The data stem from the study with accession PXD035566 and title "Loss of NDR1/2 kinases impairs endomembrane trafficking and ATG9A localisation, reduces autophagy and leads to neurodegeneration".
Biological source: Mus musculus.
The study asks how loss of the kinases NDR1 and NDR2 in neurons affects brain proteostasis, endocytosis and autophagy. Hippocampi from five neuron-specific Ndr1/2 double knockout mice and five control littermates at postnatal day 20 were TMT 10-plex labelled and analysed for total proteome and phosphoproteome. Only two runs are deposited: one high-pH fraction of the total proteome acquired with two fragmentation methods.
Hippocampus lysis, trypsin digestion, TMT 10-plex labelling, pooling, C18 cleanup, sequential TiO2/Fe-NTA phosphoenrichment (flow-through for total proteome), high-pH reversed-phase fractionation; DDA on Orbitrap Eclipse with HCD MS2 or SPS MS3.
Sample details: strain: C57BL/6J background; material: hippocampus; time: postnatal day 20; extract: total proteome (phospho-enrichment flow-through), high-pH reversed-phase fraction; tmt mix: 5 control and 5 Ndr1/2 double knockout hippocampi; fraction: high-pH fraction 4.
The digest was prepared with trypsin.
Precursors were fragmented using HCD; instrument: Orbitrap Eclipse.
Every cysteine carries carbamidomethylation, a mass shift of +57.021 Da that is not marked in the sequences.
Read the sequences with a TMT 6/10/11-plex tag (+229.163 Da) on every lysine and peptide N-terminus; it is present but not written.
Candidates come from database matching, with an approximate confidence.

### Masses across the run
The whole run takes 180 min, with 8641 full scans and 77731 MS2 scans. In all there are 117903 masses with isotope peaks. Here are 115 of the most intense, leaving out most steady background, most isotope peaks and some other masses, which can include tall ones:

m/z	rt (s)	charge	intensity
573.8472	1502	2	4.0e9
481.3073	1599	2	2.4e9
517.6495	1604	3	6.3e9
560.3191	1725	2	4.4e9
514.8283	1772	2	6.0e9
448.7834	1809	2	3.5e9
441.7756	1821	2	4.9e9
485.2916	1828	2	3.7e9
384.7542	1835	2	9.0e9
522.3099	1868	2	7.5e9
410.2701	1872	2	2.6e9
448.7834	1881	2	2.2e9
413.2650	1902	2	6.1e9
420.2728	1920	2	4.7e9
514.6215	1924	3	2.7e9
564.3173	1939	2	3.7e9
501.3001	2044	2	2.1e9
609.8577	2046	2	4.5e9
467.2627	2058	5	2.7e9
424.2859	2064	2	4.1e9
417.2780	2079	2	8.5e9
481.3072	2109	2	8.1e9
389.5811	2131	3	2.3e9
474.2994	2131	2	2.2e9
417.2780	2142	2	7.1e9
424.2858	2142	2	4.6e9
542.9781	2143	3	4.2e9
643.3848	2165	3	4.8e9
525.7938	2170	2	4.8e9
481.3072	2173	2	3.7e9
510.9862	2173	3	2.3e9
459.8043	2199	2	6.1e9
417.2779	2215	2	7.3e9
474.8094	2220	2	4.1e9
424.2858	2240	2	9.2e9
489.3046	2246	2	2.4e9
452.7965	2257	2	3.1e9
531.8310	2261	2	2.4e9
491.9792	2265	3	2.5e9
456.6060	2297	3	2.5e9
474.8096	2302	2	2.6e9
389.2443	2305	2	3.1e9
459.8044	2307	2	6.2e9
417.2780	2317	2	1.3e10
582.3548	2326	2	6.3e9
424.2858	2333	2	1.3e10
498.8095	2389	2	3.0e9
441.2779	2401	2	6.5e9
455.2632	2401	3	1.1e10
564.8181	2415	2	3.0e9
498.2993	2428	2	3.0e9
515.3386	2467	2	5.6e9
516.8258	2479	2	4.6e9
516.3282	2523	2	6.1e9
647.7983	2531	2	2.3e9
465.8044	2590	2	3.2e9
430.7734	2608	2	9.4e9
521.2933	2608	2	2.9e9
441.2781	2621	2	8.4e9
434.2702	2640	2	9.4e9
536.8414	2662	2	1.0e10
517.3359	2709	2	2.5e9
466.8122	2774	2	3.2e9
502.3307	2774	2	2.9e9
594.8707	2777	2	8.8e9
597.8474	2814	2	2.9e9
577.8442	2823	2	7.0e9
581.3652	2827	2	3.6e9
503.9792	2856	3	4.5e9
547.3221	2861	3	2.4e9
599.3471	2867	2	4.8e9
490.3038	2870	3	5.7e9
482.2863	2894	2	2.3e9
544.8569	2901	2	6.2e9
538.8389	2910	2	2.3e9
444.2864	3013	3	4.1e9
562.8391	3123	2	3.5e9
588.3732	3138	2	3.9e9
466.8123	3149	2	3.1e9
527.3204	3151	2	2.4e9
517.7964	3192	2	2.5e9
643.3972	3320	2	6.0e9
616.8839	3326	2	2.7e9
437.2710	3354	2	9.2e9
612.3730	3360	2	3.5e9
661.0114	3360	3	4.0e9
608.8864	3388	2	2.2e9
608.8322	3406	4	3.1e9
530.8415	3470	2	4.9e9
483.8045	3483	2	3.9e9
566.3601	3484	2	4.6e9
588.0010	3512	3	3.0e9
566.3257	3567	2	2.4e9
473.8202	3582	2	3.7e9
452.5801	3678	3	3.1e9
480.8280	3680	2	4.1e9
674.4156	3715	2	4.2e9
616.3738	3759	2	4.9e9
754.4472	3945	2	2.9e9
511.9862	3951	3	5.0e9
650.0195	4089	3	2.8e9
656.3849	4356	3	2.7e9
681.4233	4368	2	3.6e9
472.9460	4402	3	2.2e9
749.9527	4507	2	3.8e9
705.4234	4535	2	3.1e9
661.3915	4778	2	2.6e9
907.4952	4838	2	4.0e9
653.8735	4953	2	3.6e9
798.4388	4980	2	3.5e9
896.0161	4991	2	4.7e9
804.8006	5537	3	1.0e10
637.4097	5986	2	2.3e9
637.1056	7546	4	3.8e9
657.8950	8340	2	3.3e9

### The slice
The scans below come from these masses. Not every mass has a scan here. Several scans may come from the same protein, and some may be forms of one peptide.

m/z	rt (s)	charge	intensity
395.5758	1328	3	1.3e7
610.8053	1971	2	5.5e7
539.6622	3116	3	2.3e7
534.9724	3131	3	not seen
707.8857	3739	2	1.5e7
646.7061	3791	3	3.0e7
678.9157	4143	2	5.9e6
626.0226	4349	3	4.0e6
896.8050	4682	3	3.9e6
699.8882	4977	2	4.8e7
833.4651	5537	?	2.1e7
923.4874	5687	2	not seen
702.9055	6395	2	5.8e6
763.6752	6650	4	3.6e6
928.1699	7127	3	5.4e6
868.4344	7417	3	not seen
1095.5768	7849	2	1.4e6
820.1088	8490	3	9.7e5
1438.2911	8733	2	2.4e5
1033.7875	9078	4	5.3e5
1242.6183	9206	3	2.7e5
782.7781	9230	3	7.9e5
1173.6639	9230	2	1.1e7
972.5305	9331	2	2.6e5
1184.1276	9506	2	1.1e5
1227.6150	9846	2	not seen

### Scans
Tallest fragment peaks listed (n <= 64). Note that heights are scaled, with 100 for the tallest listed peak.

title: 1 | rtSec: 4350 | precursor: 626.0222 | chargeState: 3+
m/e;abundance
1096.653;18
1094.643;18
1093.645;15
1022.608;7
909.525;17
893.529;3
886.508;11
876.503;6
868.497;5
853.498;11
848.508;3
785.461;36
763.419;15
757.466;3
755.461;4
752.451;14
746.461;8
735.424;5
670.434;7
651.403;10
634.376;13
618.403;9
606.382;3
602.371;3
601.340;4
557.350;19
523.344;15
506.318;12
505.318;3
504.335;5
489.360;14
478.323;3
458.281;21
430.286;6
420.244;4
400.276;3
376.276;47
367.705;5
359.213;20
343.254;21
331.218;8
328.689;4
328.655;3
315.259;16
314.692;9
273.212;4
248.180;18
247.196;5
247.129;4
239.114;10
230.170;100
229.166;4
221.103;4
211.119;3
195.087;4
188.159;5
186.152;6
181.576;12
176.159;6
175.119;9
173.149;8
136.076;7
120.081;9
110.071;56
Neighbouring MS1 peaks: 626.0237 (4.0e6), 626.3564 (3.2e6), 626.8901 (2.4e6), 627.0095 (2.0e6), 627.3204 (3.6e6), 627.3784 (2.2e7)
Interpreted peaks:
* 110.071 = imm H
* 120.081 = imm F
* 211.119 = int(TH-CO)
* 221.103 = int(TH-H2O)
* 230.170 = intact tag
* 239.114 = int(TH)
* 331.218 = a1
* 359.213 = b1
* 376.276 = y1
* 430.286 = a2
* 458.281 = b2
* 506.318 = y2-NH3
* 523.344 = y2
* 557.350 = b3
* 634.376 = y3-NH3
* 651.403 = y3
* 670.434 = b4
* 735.424 = y4-NH3
* 752.451 = y4
* 757.466 = a5
* 785.461 = b5
* 853.498 = y5
* 868.497 = b6-H2O
* 886.508 = b6
Leading candidate: EVVLDTHTTQFK [99%]

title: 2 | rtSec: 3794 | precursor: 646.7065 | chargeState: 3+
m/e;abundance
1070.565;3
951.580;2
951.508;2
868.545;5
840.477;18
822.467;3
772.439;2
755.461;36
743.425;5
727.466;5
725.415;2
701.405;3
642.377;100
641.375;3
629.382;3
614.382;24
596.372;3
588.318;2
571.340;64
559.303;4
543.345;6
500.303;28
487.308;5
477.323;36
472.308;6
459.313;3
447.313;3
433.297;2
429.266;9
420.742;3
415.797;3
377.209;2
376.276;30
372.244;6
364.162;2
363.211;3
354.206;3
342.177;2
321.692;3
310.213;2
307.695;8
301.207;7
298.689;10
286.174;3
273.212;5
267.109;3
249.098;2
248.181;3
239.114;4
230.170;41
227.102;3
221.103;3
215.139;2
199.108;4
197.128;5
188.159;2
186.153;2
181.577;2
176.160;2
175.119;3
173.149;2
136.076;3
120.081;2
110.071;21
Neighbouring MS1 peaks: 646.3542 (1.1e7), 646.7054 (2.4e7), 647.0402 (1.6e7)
Interpreted peaks:
* 110.071 = imm H
* 197.128 = int(IT-H2O)
* 199.108 = int(EP-CO)
* 215.139 = int(IT)
* 221.103 = int(HT-H2O)
* 227.102 = int(EP)
* 230.170 = intact tag
* 239.114 = int(HT)
* 249.098 = int(EH-H2O)
* 267.109 = int(EH)
* 273.212 = a1
* 298.689 = y3-H2O 2+
* 301.207 = b1
* 307.695 = y3 2+
* 363.211 = y4-H2O 2+
* 364.162 = int(PEH)
* 372.244 = b2
* 376.276 = y1
* 420.742 = y5 2+
* 429.266 = b3
* 459.313 = y2-H2O
* 472.308 = a4
* 477.323 = y2
* 500.303 = b4
* 543.345 = a5
* 571.340 = b5
* 596.372 = y3-H2O
* 614.382 = y3
* 642.377 = b6
* 725.415 = y4-H2O
* 727.466 = a7
* 743.425 = y4
* 755.461 = b7
* 822.467 = y5-H2O
* 840.477 = y5
* 868.545 = b8
* 951.508 = y6-H2O
* 951.580 = b9-H2O
* 1070.565 = y7
Leading candidate: AAGAAAIITEPEHTK [99%]

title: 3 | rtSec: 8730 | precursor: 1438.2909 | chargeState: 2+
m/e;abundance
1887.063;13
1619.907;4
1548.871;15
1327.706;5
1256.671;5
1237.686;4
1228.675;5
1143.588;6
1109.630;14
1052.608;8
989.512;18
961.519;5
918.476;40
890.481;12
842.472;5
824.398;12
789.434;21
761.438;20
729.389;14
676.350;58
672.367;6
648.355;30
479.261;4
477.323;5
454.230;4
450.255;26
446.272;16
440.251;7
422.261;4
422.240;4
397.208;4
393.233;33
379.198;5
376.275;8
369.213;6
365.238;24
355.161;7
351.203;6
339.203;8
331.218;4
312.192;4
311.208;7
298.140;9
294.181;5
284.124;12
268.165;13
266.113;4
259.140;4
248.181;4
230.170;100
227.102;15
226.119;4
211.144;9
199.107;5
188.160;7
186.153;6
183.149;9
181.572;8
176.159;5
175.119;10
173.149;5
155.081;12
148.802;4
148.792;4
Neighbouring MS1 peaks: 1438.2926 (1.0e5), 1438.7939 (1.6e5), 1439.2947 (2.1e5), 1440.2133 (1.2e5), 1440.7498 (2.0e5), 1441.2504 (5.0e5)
Interpreted peaks:
* 155.081 = int(GP)
* 175.119 = y1
* 183.149 = int(PL-CO)
* 199.107 = int(PE-CO)
* 211.144 = int(PL)
* 226.119 = int(APG)
* 227.102 = int(PE)
* 230.170 = intact tag
* 259.140 = y2-NH3
* 266.113 = int(GPE-H2O)
* 268.165 = int(PGL)
* 284.124 = int(GPE)
* 294.181 = int(PLT-H2O)
* 298.140 = int(EAP)
* 312.192 = int(PLT)
* 339.203 = int(APGL)
* 355.161 = int(EAPG)
* 365.238 = a1
* 393.233 = b1
* 397.208 = int(GPEI)
* 422.261 = a2
* 440.251 = int(PLTQ)
* 446.272 = y4
* 450.255 = b2
* 648.355 = a4
* 672.367 = y6
* 676.350 = b4
* 729.389 = y7
* 761.438 = a5
* 789.434 = b5
* 842.472 = y8
* 890.481 = a6
* 918.476 = b6
* 961.519 = a7
* 989.512 = b7
* 1052.608 = y10
* 1109.630 = y11
* 1143.588 = b9
* 1228.675 = a10
* 1237.686 = y12
* 1256.671 = b10
* 1327.706 = b11
* 1548.871 = y15
* 1619.907 = y16
* 1887.063 = y19
Leading candidate: YGPEIEAPGLAPLTQGPLLGPEAVTR [99%]

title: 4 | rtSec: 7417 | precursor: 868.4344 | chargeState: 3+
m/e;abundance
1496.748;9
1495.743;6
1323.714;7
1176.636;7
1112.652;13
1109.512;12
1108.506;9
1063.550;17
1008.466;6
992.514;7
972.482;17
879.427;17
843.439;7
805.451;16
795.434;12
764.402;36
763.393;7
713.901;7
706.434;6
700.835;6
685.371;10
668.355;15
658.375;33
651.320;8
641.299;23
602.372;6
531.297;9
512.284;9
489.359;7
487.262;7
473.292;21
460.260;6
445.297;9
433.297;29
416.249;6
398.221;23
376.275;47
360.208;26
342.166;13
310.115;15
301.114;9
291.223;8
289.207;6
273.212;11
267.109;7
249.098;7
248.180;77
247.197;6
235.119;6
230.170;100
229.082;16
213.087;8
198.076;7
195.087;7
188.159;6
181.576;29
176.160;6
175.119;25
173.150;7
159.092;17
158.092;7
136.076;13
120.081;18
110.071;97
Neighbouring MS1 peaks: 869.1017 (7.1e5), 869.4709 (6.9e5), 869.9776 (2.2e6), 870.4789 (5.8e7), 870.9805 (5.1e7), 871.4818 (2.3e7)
Interpreted peaks:
* 110.071 = imm H
* 158.092 = y1-NH3
* 159.092 = imm W
* 175.119 = y1
* 230.170 = intact tag
* 398.221 = b4 2+
* 416.249 = b1
* 658.375 = b3
* 763.393 = y7
* 795.434 = b4
* 1108.506 = y10
* 1109.512 = y10 isotope
Leading candidate: WLEHLNSSWITEDSESIATR [90%]

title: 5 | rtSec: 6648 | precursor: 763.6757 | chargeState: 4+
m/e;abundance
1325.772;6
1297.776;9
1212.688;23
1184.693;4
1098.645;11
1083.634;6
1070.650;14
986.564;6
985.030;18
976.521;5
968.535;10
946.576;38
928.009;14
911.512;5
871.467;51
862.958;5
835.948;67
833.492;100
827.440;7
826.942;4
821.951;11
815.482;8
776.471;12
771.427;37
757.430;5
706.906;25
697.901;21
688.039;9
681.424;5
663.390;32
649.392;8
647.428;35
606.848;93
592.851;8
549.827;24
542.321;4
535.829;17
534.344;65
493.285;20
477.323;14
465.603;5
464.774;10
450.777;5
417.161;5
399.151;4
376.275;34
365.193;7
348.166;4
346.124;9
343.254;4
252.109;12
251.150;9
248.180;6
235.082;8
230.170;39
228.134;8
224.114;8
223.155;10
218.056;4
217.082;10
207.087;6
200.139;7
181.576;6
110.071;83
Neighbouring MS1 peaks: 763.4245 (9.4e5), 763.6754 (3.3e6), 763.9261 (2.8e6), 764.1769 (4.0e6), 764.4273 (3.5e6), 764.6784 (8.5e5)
Interpreted peaks:
* 110.071 = imm H
* 200.139 = int(IN-CO)
* 217.082 = int(SE)
* 223.155 = int(HL-CO)
* 224.114 = int(NH-CO)
* 228.134 = int(IN)
* 230.170 = intact tag
* 251.150 = int(HL)
* 252.109 = int(NH)
* 343.254 = b1
* 346.124 = int(SEE)
* 365.193 = int(LNH)
* 376.275 = y1
* 417.161 = int(SEEA)
* 464.774 = b6 2+
* 477.323 = y2
* 493.285 = b7 2+
* 534.344 = y3
* 542.321 = y8 2+
* 549.827 = b8 2+
* 606.848 = b9 2+
* 647.428 = y4
* 663.390 = b10 2+
* 681.424 = b4-NH3
* 697.901 = b11-H2O 2+
* 706.906 = b11 2+
* 771.427 = b12 2+
* 776.471 = y5
* 815.482 = y6-H2O
* 826.942 = b13-H2O 2+
* 827.440 = b13-NH3 2+
* 833.492 = y6
* 835.948 = b13 2+
* 862.958 = b14-NH3 2+
* 871.467 = b14 2+
* 911.512 = b6-NH3
* 928.009 = b15 2+
* 946.576 = y7
* 968.535 = b7-NH3
* 976.521 = b16-NH3 2+
* 985.030 = b16 2+
* 1070.650 = a8
* 1083.634 = y8
* 1098.645 = b8
* 1184.693 = a9
* 1212.688 = b9
* 1297.776 = a10
* 1325.772 = b10
Leading candidate: IRAQTEGINISEEALNHLGEIGTK [99%]

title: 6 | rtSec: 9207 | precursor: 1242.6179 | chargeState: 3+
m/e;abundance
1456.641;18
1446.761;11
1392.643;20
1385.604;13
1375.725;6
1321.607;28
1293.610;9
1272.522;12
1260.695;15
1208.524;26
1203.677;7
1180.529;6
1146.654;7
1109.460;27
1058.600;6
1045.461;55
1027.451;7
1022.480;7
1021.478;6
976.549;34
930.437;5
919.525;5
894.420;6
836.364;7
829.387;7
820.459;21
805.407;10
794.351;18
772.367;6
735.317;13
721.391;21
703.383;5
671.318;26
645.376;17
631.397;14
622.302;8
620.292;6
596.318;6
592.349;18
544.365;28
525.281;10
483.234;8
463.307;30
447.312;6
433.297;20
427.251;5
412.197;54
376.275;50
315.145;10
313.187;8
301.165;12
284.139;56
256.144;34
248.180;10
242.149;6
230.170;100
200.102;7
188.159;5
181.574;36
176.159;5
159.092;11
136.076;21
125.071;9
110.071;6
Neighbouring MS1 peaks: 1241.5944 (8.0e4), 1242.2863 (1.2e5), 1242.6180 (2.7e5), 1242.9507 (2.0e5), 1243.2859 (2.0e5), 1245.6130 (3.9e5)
Interpreted peaks: nothing assigned
Leading candidate: no peptide assigned

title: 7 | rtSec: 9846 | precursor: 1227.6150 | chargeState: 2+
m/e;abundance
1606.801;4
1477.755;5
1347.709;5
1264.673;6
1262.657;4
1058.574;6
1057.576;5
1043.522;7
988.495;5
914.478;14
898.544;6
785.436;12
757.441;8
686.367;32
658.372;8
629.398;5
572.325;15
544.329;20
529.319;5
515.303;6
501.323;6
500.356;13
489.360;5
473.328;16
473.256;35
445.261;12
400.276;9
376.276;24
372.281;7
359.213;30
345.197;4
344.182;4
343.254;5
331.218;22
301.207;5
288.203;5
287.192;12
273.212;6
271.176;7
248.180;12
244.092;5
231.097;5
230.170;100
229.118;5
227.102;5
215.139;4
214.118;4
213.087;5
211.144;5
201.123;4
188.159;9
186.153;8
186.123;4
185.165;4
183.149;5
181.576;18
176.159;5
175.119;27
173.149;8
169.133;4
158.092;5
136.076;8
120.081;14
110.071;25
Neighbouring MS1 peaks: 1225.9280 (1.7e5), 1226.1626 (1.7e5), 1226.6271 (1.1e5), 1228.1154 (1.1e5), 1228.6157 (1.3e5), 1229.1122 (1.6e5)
Interpreted peaks:
* 120.081 = imm F
* 158.092 = y1-NH3
* 175.119 = y1
* 186.123 = int(NV-CO)
* 201.123 = int(VE-CO)
* 213.087 = int(TE-H2O)
* 214.118 = int(NV)
* 215.139 = int(IT)
* 229.118 = int(VE)
* 230.170 = intact tag
* 231.097 = int(TE)
* 271.176 = y2-NH3
* 288.203 = y2
* 331.218 = a1
* 344.182 = int(ITE)
* 359.213 = b1
* 445.261 = a2
* 473.256 = b2
* 500.356 = y4
* 544.329 = a3
* 572.325 = b3
* 629.398 = y5
* 658.372 = a4
* 686.367 = b4
* 757.441 = a5
* 785.436 = b5
* 914.478 = b6
* 1043.522 = b7
* 1264.673 = y10
* 1347.709 = y11-CH4SO
Leading candidate: ENVNVEEM(ox)FNCITELVLR [99%]

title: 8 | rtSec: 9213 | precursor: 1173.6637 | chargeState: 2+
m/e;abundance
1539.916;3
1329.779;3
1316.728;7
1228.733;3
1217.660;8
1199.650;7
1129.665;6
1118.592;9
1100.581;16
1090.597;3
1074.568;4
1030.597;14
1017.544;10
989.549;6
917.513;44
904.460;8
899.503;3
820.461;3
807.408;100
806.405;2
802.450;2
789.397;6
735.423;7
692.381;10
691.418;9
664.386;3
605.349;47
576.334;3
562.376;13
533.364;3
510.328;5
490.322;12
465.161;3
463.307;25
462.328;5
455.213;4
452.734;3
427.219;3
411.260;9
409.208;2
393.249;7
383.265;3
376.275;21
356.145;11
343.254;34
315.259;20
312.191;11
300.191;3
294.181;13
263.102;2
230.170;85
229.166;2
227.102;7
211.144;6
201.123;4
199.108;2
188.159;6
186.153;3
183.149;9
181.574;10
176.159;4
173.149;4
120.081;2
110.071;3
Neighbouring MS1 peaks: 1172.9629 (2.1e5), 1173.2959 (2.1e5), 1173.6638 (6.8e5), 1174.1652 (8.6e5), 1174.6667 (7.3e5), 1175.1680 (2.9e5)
Interpreted peaks:
* 120.081 = imm F
* 183.149 = int(PI-CO)
* 199.108 = int(PE-CO)
* 201.123 = int(TV)
* 211.144 = int(PI)
* 227.102 = int(PE)
* 230.170 = intact tag
* 263.102 = int(FD)
* 294.181 = int(PIT-H2O)
* 300.191 = int(TVV)
* 312.191 = int(PIT)
* 315.259 = a1
* 343.254 = b1
* 356.145 = int(PEE)
* 376.275 = y1
* 411.260 = int(PITV)
* 427.219 = int(DPIT)
* 455.213 = int(PEEV)
* 462.328 = a2
* 463.307 = y2
* 465.161 = int(FDSD)
* 490.322 = b2
* 510.328 = int(PITVV)
* 562.376 = y3
* 605.349 = b3
* 664.386 = a4
* 691.418 = y4
* 692.381 = b4
* 789.397 = b5-H2O
* 802.450 = y5-H2O
* 807.408 = b5
* 820.461 = y5
* 899.503 = y6-H2O
* 904.460 = b6
* 917.513 = y6
* 989.549 = a7
* 1017.544 = b7
* 1030.597 = y7
* 1090.597 = a8
* 1100.581 = b8-H2O
* 1118.592 = b8
* 1129.665 = y8
* 1199.650 = b9-H2O
* 1217.660 = b9
* 1228.733 = y9
* 1316.728 = b10
* 1329.779 = y10
* 1539.916 = y12
Leading candidate: LFDSDPITVVLPEEVSK [99%]

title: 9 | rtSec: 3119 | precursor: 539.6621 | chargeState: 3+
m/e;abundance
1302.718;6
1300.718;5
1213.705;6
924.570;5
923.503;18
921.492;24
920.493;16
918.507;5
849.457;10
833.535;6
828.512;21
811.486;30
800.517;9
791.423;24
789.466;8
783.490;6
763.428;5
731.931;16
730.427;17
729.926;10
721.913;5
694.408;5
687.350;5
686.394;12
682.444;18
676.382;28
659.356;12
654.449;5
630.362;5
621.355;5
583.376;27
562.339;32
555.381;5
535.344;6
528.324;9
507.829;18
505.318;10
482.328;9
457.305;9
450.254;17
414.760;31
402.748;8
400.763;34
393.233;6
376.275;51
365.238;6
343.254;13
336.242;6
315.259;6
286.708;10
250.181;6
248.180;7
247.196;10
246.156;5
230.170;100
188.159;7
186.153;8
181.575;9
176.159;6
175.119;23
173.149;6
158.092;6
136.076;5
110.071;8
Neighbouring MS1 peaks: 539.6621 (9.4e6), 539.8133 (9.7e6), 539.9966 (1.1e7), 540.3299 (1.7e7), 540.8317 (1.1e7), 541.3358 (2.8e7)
Interpreted peaks:
* 230.170 = intact tag
* 250.181 = b2 2+
* 315.259 = a1
* 343.254 = b1
* 376.275 = y1
* 414.760 = b5 2+
* 482.328 = b2-NH3
* 505.318 = y2
* 528.324 = b7 2+
* 562.339 = y3
* 583.376 = b3-NH3
* 621.355 = b9 2+
* 659.356 = y4-NH3
* 676.382 = y4
* 682.444 = b4-NH3
* 789.466 = y5
* 800.517 = a5
* 811.486 = b5-NH3
* 828.512 = b5
* 918.507 = y6
* 924.570 = b6-NH3
Leading candidate: IRTVEINGEK [99%]

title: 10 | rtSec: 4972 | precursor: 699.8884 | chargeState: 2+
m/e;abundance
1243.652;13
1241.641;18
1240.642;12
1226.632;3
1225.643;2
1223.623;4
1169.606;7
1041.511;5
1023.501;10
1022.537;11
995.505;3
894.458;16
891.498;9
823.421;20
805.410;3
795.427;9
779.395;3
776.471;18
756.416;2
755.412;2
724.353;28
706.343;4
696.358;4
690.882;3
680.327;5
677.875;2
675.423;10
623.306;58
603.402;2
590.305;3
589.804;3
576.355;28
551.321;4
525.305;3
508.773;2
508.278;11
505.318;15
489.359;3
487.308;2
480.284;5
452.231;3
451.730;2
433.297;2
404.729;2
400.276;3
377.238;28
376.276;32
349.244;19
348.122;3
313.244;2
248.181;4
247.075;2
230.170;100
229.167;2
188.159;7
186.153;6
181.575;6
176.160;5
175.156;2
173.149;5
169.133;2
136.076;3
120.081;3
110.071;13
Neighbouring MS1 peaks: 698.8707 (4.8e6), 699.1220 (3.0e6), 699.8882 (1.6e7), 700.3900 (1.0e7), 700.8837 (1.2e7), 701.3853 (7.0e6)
Interpreted peaks:
* 120.081 = imm F
* 230.170 = intact tag
* 247.075 = int(MD)
* 348.122 = int(MDT)
* 349.244 = a1
* 376.276 = y1
* 377.238 = b1
* 480.284 = a2
* 487.308 = y2-H2O
* 505.318 = y2
* 508.278 = b2
* 576.355 = y3
* 623.306 = b3
* 675.423 = y4
* 690.882 = p-H2O 2+
* 696.358 = a4
* 706.343 = b4-H2O
* 724.353 = b4
* 776.471 = y5
* 795.427 = a5
* 805.410 = b5-H2O
* 823.421 = b5
* 891.498 = y6
* 894.458 = b6
* 995.505 = a7
* 1022.537 = y7
* 1023.501 = b7
Leading candidate: FMDTVAEK [99%]

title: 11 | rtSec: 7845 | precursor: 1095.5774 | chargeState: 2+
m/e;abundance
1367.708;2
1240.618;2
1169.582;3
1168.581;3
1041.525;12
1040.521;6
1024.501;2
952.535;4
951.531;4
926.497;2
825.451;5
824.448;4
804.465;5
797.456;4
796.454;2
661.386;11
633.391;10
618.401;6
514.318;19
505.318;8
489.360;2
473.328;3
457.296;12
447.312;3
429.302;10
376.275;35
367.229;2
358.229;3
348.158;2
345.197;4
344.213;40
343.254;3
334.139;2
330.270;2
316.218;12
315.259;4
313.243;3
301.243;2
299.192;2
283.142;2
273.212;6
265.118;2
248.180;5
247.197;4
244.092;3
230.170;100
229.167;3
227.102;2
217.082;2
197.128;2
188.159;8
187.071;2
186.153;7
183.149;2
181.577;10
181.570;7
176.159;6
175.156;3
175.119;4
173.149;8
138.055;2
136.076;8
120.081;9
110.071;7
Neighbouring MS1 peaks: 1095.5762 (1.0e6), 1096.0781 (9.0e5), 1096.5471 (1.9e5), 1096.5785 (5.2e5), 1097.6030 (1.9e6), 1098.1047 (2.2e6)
Interpreted peaks:
* 120.081 = imm F
* 136.076 = imm Y
* 187.071 = int(GE)
* 217.082 = int(TD)
* 230.170 = intact tag
* 244.092 = int(DQ)
* 265.118 = int(YT)
* 316.218 = a1
* 334.139 = int(FGE)
* 344.213 = b1
* 376.275 = y1
* 429.302 = a2
* 457.296 = b2
* 505.318 = y2
* 514.318 = b3
* 618.401 = y3
* 633.391 = a4
* 661.386 = b4
* 796.454 = a5
* 804.465 = y5
* 824.448 = b5
* 951.531 = y6
* 952.535 = y6 isotope
* 1040.521 = b7
* 1168.581 = b8
* 1169.582 = b8 isotope
Leading candidate: NLGFYTDQAFGELEK [99%]

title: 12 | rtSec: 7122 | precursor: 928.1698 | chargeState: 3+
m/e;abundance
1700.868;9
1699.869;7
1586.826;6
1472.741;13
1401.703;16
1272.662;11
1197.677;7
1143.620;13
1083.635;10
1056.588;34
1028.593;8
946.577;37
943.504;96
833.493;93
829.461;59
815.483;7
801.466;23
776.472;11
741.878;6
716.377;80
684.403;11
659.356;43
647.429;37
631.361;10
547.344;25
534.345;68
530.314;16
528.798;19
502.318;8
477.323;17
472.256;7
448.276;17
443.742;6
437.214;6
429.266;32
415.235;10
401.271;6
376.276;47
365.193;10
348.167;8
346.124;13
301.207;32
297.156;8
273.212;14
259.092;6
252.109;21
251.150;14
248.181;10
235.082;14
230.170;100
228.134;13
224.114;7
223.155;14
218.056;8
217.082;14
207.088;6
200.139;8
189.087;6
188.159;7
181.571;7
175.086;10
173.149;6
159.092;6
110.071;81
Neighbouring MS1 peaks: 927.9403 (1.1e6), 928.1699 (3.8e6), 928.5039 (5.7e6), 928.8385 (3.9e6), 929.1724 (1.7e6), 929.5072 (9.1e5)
Against scan 5, the neutral mass is about 269.19 Da lighter. The peaks in common include that scan's y1, y2, y3, y4, y5, y6, y7 and y8. Shifted by that mass: that scan's b8 to 829.461 (b6 here), b9 to 943.504 (b7 here), b10 to 1056.588 (b8 here).
Interpreted peaks:
* 110.071 = imm H
* 189.087 = int(SE-CO)
* 200.139 = int(IN-CO)
* 217.082 = int(SE)
* 223.155 = int(HL-CO)
* 224.114 = int(NH-CO)
* 228.134 = int(IN)
* 230.170 = intact tag
* 251.150 = int(HL)
* 252.109 = int(NH)
* 259.092 = int(EE)
* 273.212 = a1
* 301.207 = b1
* 346.124 = int(SEE)
* 365.193 = int(LNH)
* 376.276 = y1
* 401.271 = a2
* 429.266 = b2
* 437.214 = int(HLGE)
* 477.323 = y2
* 502.318 = a3
* 530.314 = b3
* 534.345 = y3
* 631.361 = a4
* 647.429 = y4
* 659.356 = b4
* 716.377 = b5
* 776.472 = y5
* 801.466 = a6
* 815.483 = y6-H2O
* 829.461 = b6
* 833.493 = y6
* 943.504 = b7
* 946.577 = y7
* 1028.593 = a8
* 1056.588 = b8
* 1083.635 = y8
* 1143.620 = b9
* 1197.677 = y9
* 1272.662 = b10
* 1401.703 = b11
* 1472.741 = b12
* 1699.869 = b14
* 1700.868 = b14 isotope
Leading candidate: AQTEGINISEEALNHLGEIGTK [99%]

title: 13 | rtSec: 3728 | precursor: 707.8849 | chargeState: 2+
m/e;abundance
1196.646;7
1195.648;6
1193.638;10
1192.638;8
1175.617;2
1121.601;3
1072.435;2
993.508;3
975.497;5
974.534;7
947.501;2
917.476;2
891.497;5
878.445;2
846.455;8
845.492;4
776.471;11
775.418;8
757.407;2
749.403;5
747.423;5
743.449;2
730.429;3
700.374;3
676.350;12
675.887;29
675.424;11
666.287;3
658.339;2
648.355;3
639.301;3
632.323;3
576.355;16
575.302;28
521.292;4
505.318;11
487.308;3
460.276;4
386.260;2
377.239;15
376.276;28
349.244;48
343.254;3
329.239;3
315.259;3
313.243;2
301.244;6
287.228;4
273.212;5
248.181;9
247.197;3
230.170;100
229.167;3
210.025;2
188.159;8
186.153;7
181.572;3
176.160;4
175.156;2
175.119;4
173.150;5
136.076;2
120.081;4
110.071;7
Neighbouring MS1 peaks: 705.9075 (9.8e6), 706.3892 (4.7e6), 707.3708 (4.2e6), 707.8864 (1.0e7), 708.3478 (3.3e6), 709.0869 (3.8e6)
Compared with scan 10, this peptide measures about 15.99 Da heavier. The peaks in common include that scan's b1, y1, y2, y3, y4, y5 and y6. Shifted by that mass: that scan's b3 to 639.301.
Interpreted peaks:
* 120.081 = imm F
* 230.170 = intact tag
* 349.244 = a1
* 376.276 = y1
* 377.239 = b1
* 460.276 = b2-CH4SO
* 487.308 = y2-H2O
* 505.318 = y2
* 575.302 = b3-CH4SO
* 576.355 = y3
* 639.301 = b3
* 675.424 = y4
* 675.887 = p-CH4SO 2+
* 676.350 = b4-CH4SO
* 775.418 = b5-CH4SO
* 776.471 = y5
* 846.455 = b6-CH4SO
* 891.497 = y6
* 974.534 = y7-CH4SO
* 975.497 = b7-CH4SO
Leading candidate: FM(ox)DTVAEK [99%]

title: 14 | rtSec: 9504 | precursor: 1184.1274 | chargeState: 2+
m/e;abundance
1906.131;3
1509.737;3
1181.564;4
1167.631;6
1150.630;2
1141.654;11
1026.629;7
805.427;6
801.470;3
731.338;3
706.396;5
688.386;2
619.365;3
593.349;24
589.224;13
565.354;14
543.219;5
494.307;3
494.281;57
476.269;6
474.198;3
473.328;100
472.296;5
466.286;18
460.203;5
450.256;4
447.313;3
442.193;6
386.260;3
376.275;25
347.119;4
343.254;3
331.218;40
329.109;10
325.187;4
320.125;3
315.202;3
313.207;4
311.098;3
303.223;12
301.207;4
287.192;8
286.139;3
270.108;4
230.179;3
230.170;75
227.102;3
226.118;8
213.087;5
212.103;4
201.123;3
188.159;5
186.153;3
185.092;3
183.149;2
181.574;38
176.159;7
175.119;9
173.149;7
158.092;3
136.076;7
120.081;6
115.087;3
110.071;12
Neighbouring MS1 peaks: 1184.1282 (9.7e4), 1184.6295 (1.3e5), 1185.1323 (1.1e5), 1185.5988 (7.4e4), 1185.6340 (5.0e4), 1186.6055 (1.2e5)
Interpreted peaks:
* 120.081 = imm F
* 136.076 = imm Y
* 185.092 = int(PD-CO)
* 201.123 = int(LS)
* 213.087 = int(PD)
* 230.170 = intact tag
* 270.108 = int(PDG)
* 286.139 = int(GDI)
* 303.223 = a1
* 320.125 = int(DGF)
* 331.218 = b1
* 376.275 = y1
* 466.286 = a2
* 473.328 = y2
* 474.198 = int(PDGFG)
* 476.269 = b2-H2O
* 494.281 = b2
* 565.354 = a3
* 589.224 = int(PDGFGD)
* 593.349 = b3
* 805.427 = b5
* 1181.564 = b9
Leading candidate: TYVPDGFGDIVDALSDPK [90%]

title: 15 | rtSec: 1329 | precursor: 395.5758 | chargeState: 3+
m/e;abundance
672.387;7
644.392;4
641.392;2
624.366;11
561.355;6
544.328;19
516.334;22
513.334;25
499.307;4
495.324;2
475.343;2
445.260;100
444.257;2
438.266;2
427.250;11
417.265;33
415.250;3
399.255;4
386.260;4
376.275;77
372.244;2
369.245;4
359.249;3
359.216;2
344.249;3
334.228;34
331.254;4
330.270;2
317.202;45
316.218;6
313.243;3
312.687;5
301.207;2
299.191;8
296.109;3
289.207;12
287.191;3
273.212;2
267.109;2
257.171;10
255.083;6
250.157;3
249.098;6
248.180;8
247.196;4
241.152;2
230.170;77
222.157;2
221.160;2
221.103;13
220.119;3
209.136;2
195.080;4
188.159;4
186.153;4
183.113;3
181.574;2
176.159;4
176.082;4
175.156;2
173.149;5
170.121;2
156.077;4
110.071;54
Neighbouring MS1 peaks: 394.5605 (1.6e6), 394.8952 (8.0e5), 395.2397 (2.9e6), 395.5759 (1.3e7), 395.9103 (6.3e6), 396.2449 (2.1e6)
Interpreted peaks:
* 110.071 = imm H
* 230.170 = intact tag
* 257.171 = y2 2+
* 287.191 = b1
* 312.687 = y3-NH3 2+
* 359.249 = y1-NH3
* 376.275 = y1
* 386.260 = b2
* 495.324 = y2-H2O
* 513.334 = y2
* 516.334 = a4
* 544.328 = b4
* 624.366 = y3-NH3
* 641.392 = y3
* 644.392 = a5
* 672.387 = b5
Leading candidate: GVSAQHK [70%]

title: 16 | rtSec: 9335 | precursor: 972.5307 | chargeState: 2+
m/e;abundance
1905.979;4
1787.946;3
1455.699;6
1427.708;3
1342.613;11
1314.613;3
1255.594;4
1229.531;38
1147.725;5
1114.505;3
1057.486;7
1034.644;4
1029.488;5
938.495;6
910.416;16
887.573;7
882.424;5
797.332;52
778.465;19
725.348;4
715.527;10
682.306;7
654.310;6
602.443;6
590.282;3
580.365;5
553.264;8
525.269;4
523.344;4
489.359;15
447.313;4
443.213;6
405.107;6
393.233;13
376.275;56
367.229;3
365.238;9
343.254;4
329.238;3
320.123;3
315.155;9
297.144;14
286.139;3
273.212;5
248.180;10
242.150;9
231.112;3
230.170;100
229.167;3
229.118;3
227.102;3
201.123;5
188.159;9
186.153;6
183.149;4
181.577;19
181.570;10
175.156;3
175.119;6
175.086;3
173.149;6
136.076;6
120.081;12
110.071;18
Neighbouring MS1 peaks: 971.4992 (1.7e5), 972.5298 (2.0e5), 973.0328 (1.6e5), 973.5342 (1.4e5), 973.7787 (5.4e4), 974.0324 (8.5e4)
Interpreted peaks:
* 120.081 = imm F
* 136.076 = imm Y
* 201.123 = int(DL-CO)
* 229.118 = int(DL)
* 230.170 = intact tag
* 286.139 = int(GDL)
* 320.123 = int(FGD)
* 365.238 = a1
* 376.275 = y1
* 393.233 = b1
* 405.107 = int(CED)
* 489.359 = y2
* 525.269 = a2
* 553.264 = b2
* 602.443 = y3
* 654.310 = a3
* 682.306 = b3
* 715.527 = y4
* 797.332 = b4
* 882.424 = a5
* 887.573 = y6
* 910.416 = b5
* 1029.488 = a6
* 1034.644 = y7
* 1057.486 = b6
* 1114.505 = b7
* 1147.725 = y8
* 1229.531 = b8
* 1314.613 = a9
* 1342.613 = b9
* 1427.708 = a10
* 1455.699 = b10
Leading candidate: YCEDLFGDLLLK [99%]

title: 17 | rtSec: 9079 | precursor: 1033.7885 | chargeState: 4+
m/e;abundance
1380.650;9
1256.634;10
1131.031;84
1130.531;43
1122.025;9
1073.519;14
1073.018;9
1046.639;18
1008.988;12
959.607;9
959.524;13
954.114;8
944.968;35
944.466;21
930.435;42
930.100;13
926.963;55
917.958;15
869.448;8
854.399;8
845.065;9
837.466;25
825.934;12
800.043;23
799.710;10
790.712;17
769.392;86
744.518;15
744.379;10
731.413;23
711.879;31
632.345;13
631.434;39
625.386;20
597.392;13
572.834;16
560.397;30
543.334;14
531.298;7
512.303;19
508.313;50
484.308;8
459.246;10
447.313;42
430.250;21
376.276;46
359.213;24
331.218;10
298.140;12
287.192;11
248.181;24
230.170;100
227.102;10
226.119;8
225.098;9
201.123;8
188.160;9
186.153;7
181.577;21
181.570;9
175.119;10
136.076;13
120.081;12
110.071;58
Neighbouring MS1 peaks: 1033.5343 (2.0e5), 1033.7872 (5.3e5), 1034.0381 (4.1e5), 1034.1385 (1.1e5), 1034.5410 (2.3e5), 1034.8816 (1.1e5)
Interpreted peaks:
* 110.071 = imm H
* 120.081 = imm F
* 136.076 = imm Y
* 230.170 = intact tag
* 287.192 = b1
* 376.276 = y1
* 447.313 = y2
* 484.308 = a3
* 512.303 = b3
* 560.397 = y3
* 597.392 = a4
* 625.386 = b4
* 631.434 = y4
* 744.518 = y5
* 799.710 = b19 3+
* 800.043 = b19 3+ isotope
* 837.466 = b6
* 930.100 = b22 3+
* 930.435 = b22 3+ isotope
* 944.466 = b15 2+
* 944.968 = b15 2+ isotope
* 959.607 = y7
* 1008.988 = b16 2+
* 1046.639 = y8
* 1073.018 = b17 2+
* 1073.519 = b17 2+ isotope
* 1122.025 = b18-NH3 2+
* 1130.531 = b18 2+
* 1131.031 = b18 2+ isotope
Leading candidate: GPQLPDFERESLSSDEQDHYLDALLSSQLALAK via the M+1 peak [99%]

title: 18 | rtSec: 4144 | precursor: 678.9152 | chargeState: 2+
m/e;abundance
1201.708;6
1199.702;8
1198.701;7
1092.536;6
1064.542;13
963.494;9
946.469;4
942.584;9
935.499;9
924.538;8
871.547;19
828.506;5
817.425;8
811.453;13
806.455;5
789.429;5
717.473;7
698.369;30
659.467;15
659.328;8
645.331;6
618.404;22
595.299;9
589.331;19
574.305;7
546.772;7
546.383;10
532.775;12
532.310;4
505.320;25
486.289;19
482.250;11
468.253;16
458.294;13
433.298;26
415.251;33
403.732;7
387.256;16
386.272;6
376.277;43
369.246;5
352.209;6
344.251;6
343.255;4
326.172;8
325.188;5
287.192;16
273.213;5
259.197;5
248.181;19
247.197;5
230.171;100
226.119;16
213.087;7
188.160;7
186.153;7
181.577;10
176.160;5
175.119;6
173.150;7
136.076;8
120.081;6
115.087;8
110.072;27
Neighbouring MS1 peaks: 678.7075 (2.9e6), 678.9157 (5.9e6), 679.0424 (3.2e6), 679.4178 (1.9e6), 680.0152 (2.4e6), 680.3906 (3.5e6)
Interpreted peaks:
* 230.171 = intact tag
* 259.197 = a1
* 287.192 = b1
* 326.172 = int(PDL)
* 376.277 = y1
* 387.256 = a2
* 415.251 = b2
* 433.298 = y2
* 458.294 = a3
* 486.289 = b3
* 546.383 = y3
* 659.467 = y4
* 698.369 = b5
* 811.453 = b6
* 871.547 = y6
* 924.538 = b7
* 942.584 = y7
Leading candidate: GQAPDLIGK [99%]
Another precursor seems to contribute: RYGPMEEPQVIEK (3+, m/z 678.71): y2 505.320, y3 618.404, y4 717.473, b6 963.494, b7 1092.536

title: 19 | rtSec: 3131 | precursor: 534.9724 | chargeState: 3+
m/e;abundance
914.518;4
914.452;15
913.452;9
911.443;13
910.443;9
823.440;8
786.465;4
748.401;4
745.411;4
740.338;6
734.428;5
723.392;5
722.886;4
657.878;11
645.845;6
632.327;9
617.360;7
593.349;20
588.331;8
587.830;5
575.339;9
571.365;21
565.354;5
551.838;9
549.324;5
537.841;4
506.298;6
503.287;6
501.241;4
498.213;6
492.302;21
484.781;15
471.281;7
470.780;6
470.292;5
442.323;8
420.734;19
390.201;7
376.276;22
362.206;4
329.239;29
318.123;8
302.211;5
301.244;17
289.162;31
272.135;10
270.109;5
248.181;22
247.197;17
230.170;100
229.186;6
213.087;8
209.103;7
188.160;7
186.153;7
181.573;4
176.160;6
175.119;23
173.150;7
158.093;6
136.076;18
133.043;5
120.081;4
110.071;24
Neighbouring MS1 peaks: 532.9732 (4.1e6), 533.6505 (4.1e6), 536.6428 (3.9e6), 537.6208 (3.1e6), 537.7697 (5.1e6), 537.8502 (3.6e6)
Interpreted peaks:
* 133.043 = imm C(cam)
* 158.093 = y1-NH3
* 175.119 = y1
* 230.170 = intact tag
* 272.135 = y2-NH3
* 289.162 = y2
* 362.206 = a1
* 390.201 = b1
* 501.241 = y4
* 503.287 = b2
* 551.838 = b5 2+
* 632.327 = b3
* 657.878 = b7 2+
* 745.411 = b4
Leading candidate: CLELKPDNR [99%]

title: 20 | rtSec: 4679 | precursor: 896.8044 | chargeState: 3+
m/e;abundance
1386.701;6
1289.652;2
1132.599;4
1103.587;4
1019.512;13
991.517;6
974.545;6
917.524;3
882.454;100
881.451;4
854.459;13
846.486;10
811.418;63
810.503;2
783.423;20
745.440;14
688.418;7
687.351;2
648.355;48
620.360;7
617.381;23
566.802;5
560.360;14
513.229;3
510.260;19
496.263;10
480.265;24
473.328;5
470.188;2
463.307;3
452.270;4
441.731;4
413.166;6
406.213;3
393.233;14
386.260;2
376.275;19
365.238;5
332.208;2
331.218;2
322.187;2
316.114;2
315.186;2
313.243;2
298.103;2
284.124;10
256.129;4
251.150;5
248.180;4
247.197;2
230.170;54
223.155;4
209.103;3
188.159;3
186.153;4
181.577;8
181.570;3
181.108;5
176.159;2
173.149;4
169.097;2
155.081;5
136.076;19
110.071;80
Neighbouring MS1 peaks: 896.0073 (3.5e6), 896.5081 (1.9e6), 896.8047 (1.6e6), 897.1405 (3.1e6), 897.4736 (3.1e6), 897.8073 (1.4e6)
Interpreted peaks:
* 110.071 = imm H
* 136.076 = imm Y
* 155.081 = int(PG)
* 169.097 = int(PA)
* 181.108 = int(AH-CO)
* 209.103 = int(AH)
* 223.155 = y2-H2O 2+
* 230.170 = intact tag
* 251.150 = int(HL)
* 256.129 = int(SPA)
* 284.124 = int(PGE)
* 298.103 = int(GEE-H2O)
* 316.114 = int(GEE)
* 322.187 = int(AHL)
* 365.238 = a1
* 376.275 = y1
* 393.233 = b1
* 413.166 = int(PGEE)
* 452.270 = a2
* 463.307 = y2
* 470.188 = int(PGEEG)
* 480.265 = b2
* 510.260 = b7 2+
* 560.360 = y3
* 566.802 = b8 2+
* 617.381 = y4
* 620.360 = a4
* 648.355 = b4
* 688.418 = y5
* 745.440 = y6
* 783.423 = a5
* 811.418 = b5
* 846.486 = y7
* 854.459 = a6
* 882.454 = b6
* 917.524 = y8
* 974.545 = y9
* 991.517 = a7
* 1019.512 = b7
* 1103.587 = y10
* 1132.599 = b8
* 1289.652 = y12
* 1386.701 = y13
Leading candidate: YSPAYAHLVAPGEEGATGAGPSK [99%]

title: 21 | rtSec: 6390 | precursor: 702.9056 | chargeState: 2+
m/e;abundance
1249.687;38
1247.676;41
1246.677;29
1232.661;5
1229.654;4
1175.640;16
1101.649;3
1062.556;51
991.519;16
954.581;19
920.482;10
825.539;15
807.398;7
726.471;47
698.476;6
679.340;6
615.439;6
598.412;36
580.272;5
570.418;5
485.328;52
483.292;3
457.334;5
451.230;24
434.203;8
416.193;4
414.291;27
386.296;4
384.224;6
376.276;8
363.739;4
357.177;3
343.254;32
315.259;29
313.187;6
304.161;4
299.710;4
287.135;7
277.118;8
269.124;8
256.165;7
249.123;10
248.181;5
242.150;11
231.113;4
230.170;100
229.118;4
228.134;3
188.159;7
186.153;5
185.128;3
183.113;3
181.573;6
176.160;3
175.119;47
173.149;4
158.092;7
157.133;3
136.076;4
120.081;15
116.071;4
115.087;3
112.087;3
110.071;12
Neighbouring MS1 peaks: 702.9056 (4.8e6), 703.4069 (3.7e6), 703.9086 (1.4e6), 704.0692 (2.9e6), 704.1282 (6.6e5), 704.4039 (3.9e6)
Interpreted peaks:
* 112.087 = imm R-NH3
* 120.081 = imm F
* 157.133 = int(AL-CO)
* 158.092 = y1-NH3
* 175.119 = y1
* 185.128 = int(AL)
* 228.134 = int(QV)
* 229.118 = int(VE)
* 230.170 = intact tag
* 242.150 = int(LQ)
* 249.123 = int(EF-CO)
* 256.165 = int(AAL)
* 277.118 = int(EF)
* 287.135 = y2-NH3
* 304.161 = y2
* 313.187 = int(ALQ)
* 315.259 = a1
* 343.254 = b1
* 357.177 = int(QVE)
* 384.224 = int(AALQ)
* 386.296 = a2
* 414.291 = b2
* 434.203 = y3-NH3
* 451.230 = y3
* 457.334 = a3
* 485.328 = b3
* 570.418 = a4
* 580.272 = y4
* 598.412 = b4
* 679.340 = y5
* 698.476 = a5
* 726.471 = b5
* 807.398 = y6
* 825.539 = b6
* 920.482 = y7
* 954.581 = b7
* 991.519 = y8
* 1062.556 = y9
* 1101.649 = b8
Leading candidate: IAALQVEFER [99%]

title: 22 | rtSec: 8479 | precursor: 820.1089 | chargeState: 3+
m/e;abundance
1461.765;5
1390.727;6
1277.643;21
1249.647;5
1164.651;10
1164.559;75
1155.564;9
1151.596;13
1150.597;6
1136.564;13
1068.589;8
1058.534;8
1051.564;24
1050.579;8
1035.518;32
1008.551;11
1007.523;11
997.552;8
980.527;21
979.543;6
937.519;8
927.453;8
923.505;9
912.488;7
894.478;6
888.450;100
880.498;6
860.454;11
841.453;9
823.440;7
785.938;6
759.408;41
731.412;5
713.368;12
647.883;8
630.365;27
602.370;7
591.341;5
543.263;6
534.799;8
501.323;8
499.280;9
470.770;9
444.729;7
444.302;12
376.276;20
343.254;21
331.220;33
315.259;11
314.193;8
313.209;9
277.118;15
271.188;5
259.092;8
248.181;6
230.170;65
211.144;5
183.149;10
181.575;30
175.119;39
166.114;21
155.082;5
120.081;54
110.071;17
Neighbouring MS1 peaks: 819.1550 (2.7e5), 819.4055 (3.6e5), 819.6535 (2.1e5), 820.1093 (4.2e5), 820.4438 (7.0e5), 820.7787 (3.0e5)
Interpreted peaks:
* 120.081 = imm F
* 155.082 = int(GP)
* 166.114 = y2 2+
* 175.119 = y1
* 183.149 = int(PL-CO)
* 211.144 = int(PL)
* 230.170 = intact tag
* 259.092 = int(EE)
* 277.118 = int(EF)
* 313.209 = y2-H2O
* 314.193 = y2-NH3
* 315.259 = a1
* 331.220 = y2
* 343.254 = b1
* 444.302 = b2
* 470.770 = y8 2+
* 499.280 = y9 2+
* 501.323 = b3
* 534.799 = y10 2+
* 543.263 = y4-NH3
* 591.341 = y11 2+
* 602.370 = a4
* 630.365 = b4
* 647.883 = y12 2+
* 713.368 = y6-NH3
* 731.412 = a5
* 759.408 = b5
* 785.938 = y14 2+
* 841.453 = y15-H2O 2+
* 860.454 = a6
* 888.450 = b6
* 923.505 = y8-NH3
* 979.543 = y9-H2O
* 980.527 = y9-NH3
* 997.552 = y9
* 1007.523 = a7
* 1035.518 = b7
* 1050.579 = y10-H2O
* 1051.564 = y10-NH3
* 1058.534 = y19 2+
* 1068.589 = y10
* 1136.564 = a8
* 1164.559 = b8
* 1164.651 = y11-NH3
* 1249.647 = a9
* 1277.643 = b9
* 1390.727 = b10
* 1461.765 = b11
Leading candidate: LTGEEEFELLAGPLGLNDRR [99%]

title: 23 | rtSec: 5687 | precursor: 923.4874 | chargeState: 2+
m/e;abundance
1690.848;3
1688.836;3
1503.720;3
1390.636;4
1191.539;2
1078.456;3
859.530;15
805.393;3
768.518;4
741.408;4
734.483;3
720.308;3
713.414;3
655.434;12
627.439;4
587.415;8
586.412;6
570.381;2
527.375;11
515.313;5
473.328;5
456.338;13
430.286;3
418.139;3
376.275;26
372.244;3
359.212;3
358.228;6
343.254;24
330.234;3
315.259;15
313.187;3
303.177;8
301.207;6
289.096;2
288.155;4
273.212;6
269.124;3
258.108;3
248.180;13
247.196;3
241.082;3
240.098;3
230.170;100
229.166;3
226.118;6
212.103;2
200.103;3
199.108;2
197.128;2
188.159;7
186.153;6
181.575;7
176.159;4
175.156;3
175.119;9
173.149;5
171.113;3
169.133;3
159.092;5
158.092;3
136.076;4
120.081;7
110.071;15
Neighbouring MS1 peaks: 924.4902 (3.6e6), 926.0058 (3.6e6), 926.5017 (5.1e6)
Interpreted peaks:
* 158.092 = y1-NH3
* 175.119 = y1
* 230.170 = intact tag
* 303.177 = y2
* 313.187 = int(LAQ)
* 315.259 = a1
* 343.254 = b1
* 418.139 = int(QEC)
* 456.338 = b2
* 527.375 = b3
* 627.439 = a4
* 655.434 = b4
* 720.308 = y5
* 768.518 = b5
* 1078.456 = y8
* 1191.539 = y9
* 1390.636 = y11
* 1503.720 = y12
Leading candidate: LLAQLTQECQEQR [99%]

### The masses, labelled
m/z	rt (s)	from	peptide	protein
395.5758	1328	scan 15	GVSAQHK (uncertain)	Elfn1, if the peptide is right
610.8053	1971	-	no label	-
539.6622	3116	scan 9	IRTVEINGEK	Rab35
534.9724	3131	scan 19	CLELKPDNR	Pex5
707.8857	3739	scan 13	FM(ox)DTVAEK	Clu
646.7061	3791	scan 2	AAGAAAIITEPEHTK	Rcc2
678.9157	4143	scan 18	GQAPDLIGK	Herc1
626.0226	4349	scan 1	EVVLDTHTTQFK	Plcb3
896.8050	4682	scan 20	YSPAYAHLVAPGEEGATGAGPSK	Pex5
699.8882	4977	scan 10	FMDTVAEK	Clu
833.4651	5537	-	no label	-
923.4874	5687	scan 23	LLAQLTQECQEQR	Plcb3
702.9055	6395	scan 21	IAALQVEFER	Pex5
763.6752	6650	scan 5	IRAQTEGINISEEALNHLGEIGTK	Ruvbl1
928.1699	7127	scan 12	AQTEGINISEEALNHLGEIGTK	Ruvbl1
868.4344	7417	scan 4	WLEHLNSSWITEDSESIATR	Herc1
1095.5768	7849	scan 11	NLGFYTDQAFGELEK	Herc1
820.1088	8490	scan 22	LTGEEEFELLAGPLGLNDRR	Herc1
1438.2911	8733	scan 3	YGPEIEAPGLAPLTQGPLLGPEAVTR	Elfn1
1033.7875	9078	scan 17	GPQLPDFERESLSSDEQDHYLDALLSSQLALAK via the M+1 peak	Herc1
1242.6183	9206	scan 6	no label	-
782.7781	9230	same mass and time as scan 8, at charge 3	LFDSDPITVVLPEEVSK	Clu
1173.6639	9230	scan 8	LFDSDPITVVLPEEVSK	Clu
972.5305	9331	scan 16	YCEDLFGDLLLK	Plcb4
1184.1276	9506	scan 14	TYVPDGFGDIVDALSDPK	Plcb4
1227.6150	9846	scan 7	ENVNVEEM(ox)FNCITELVLR	Rab35

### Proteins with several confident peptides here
- Scans 1 and 23: 2 peptides of 1-phosphatidylinositol 4,5-bisphosphate phosphodiesterase beta-3 (Plcb3, P51432). These scans cover residues 1070-1081 and 1168-1180 of its 1234 residues.
- Scans 4, 11, 17, 18 and 22: 5 peptides of HECT-type E3 ubiquitin transferase (Herc1, E9PZP8). These scans cover residues 12-31, 59-91, 951-965, 3058-3066 and 3086-3105 of its 4859 residues.
- Scans 5 and 12: 2 peptides of RuvB-like 1 (Ruvbl1, P60122). These scans cover residues 377-400 of its 456 residues.
- Scans 7 and 9: 2 peptides of Ras-related protein Rab-35 (Rab35, Q6PHN9). These scans cover residues 47-56 and 153-170 of its 201 residues.
- Scans 8, 10 and 13: 2 peptides of Clusterin (Clu, Q06890). These scans cover residues 408-424 and 429-436 of its 448 residues.
- Scans 14 and 16: 2 peptides of 1-phosphatidylinositol 4,5-bisphosphate phosphodiesterase (Plcb4, Q91UZ1). These scans cover residues 423-434 and 822-839 of its 1175 residues.
- Scans 19, 20 and 21: 3 peptides of Peroxisomal targeting signal 1 receptor (Pex5, O09012). These scans cover residues 269-278, 397-405 and 434-456 of its 639 residues.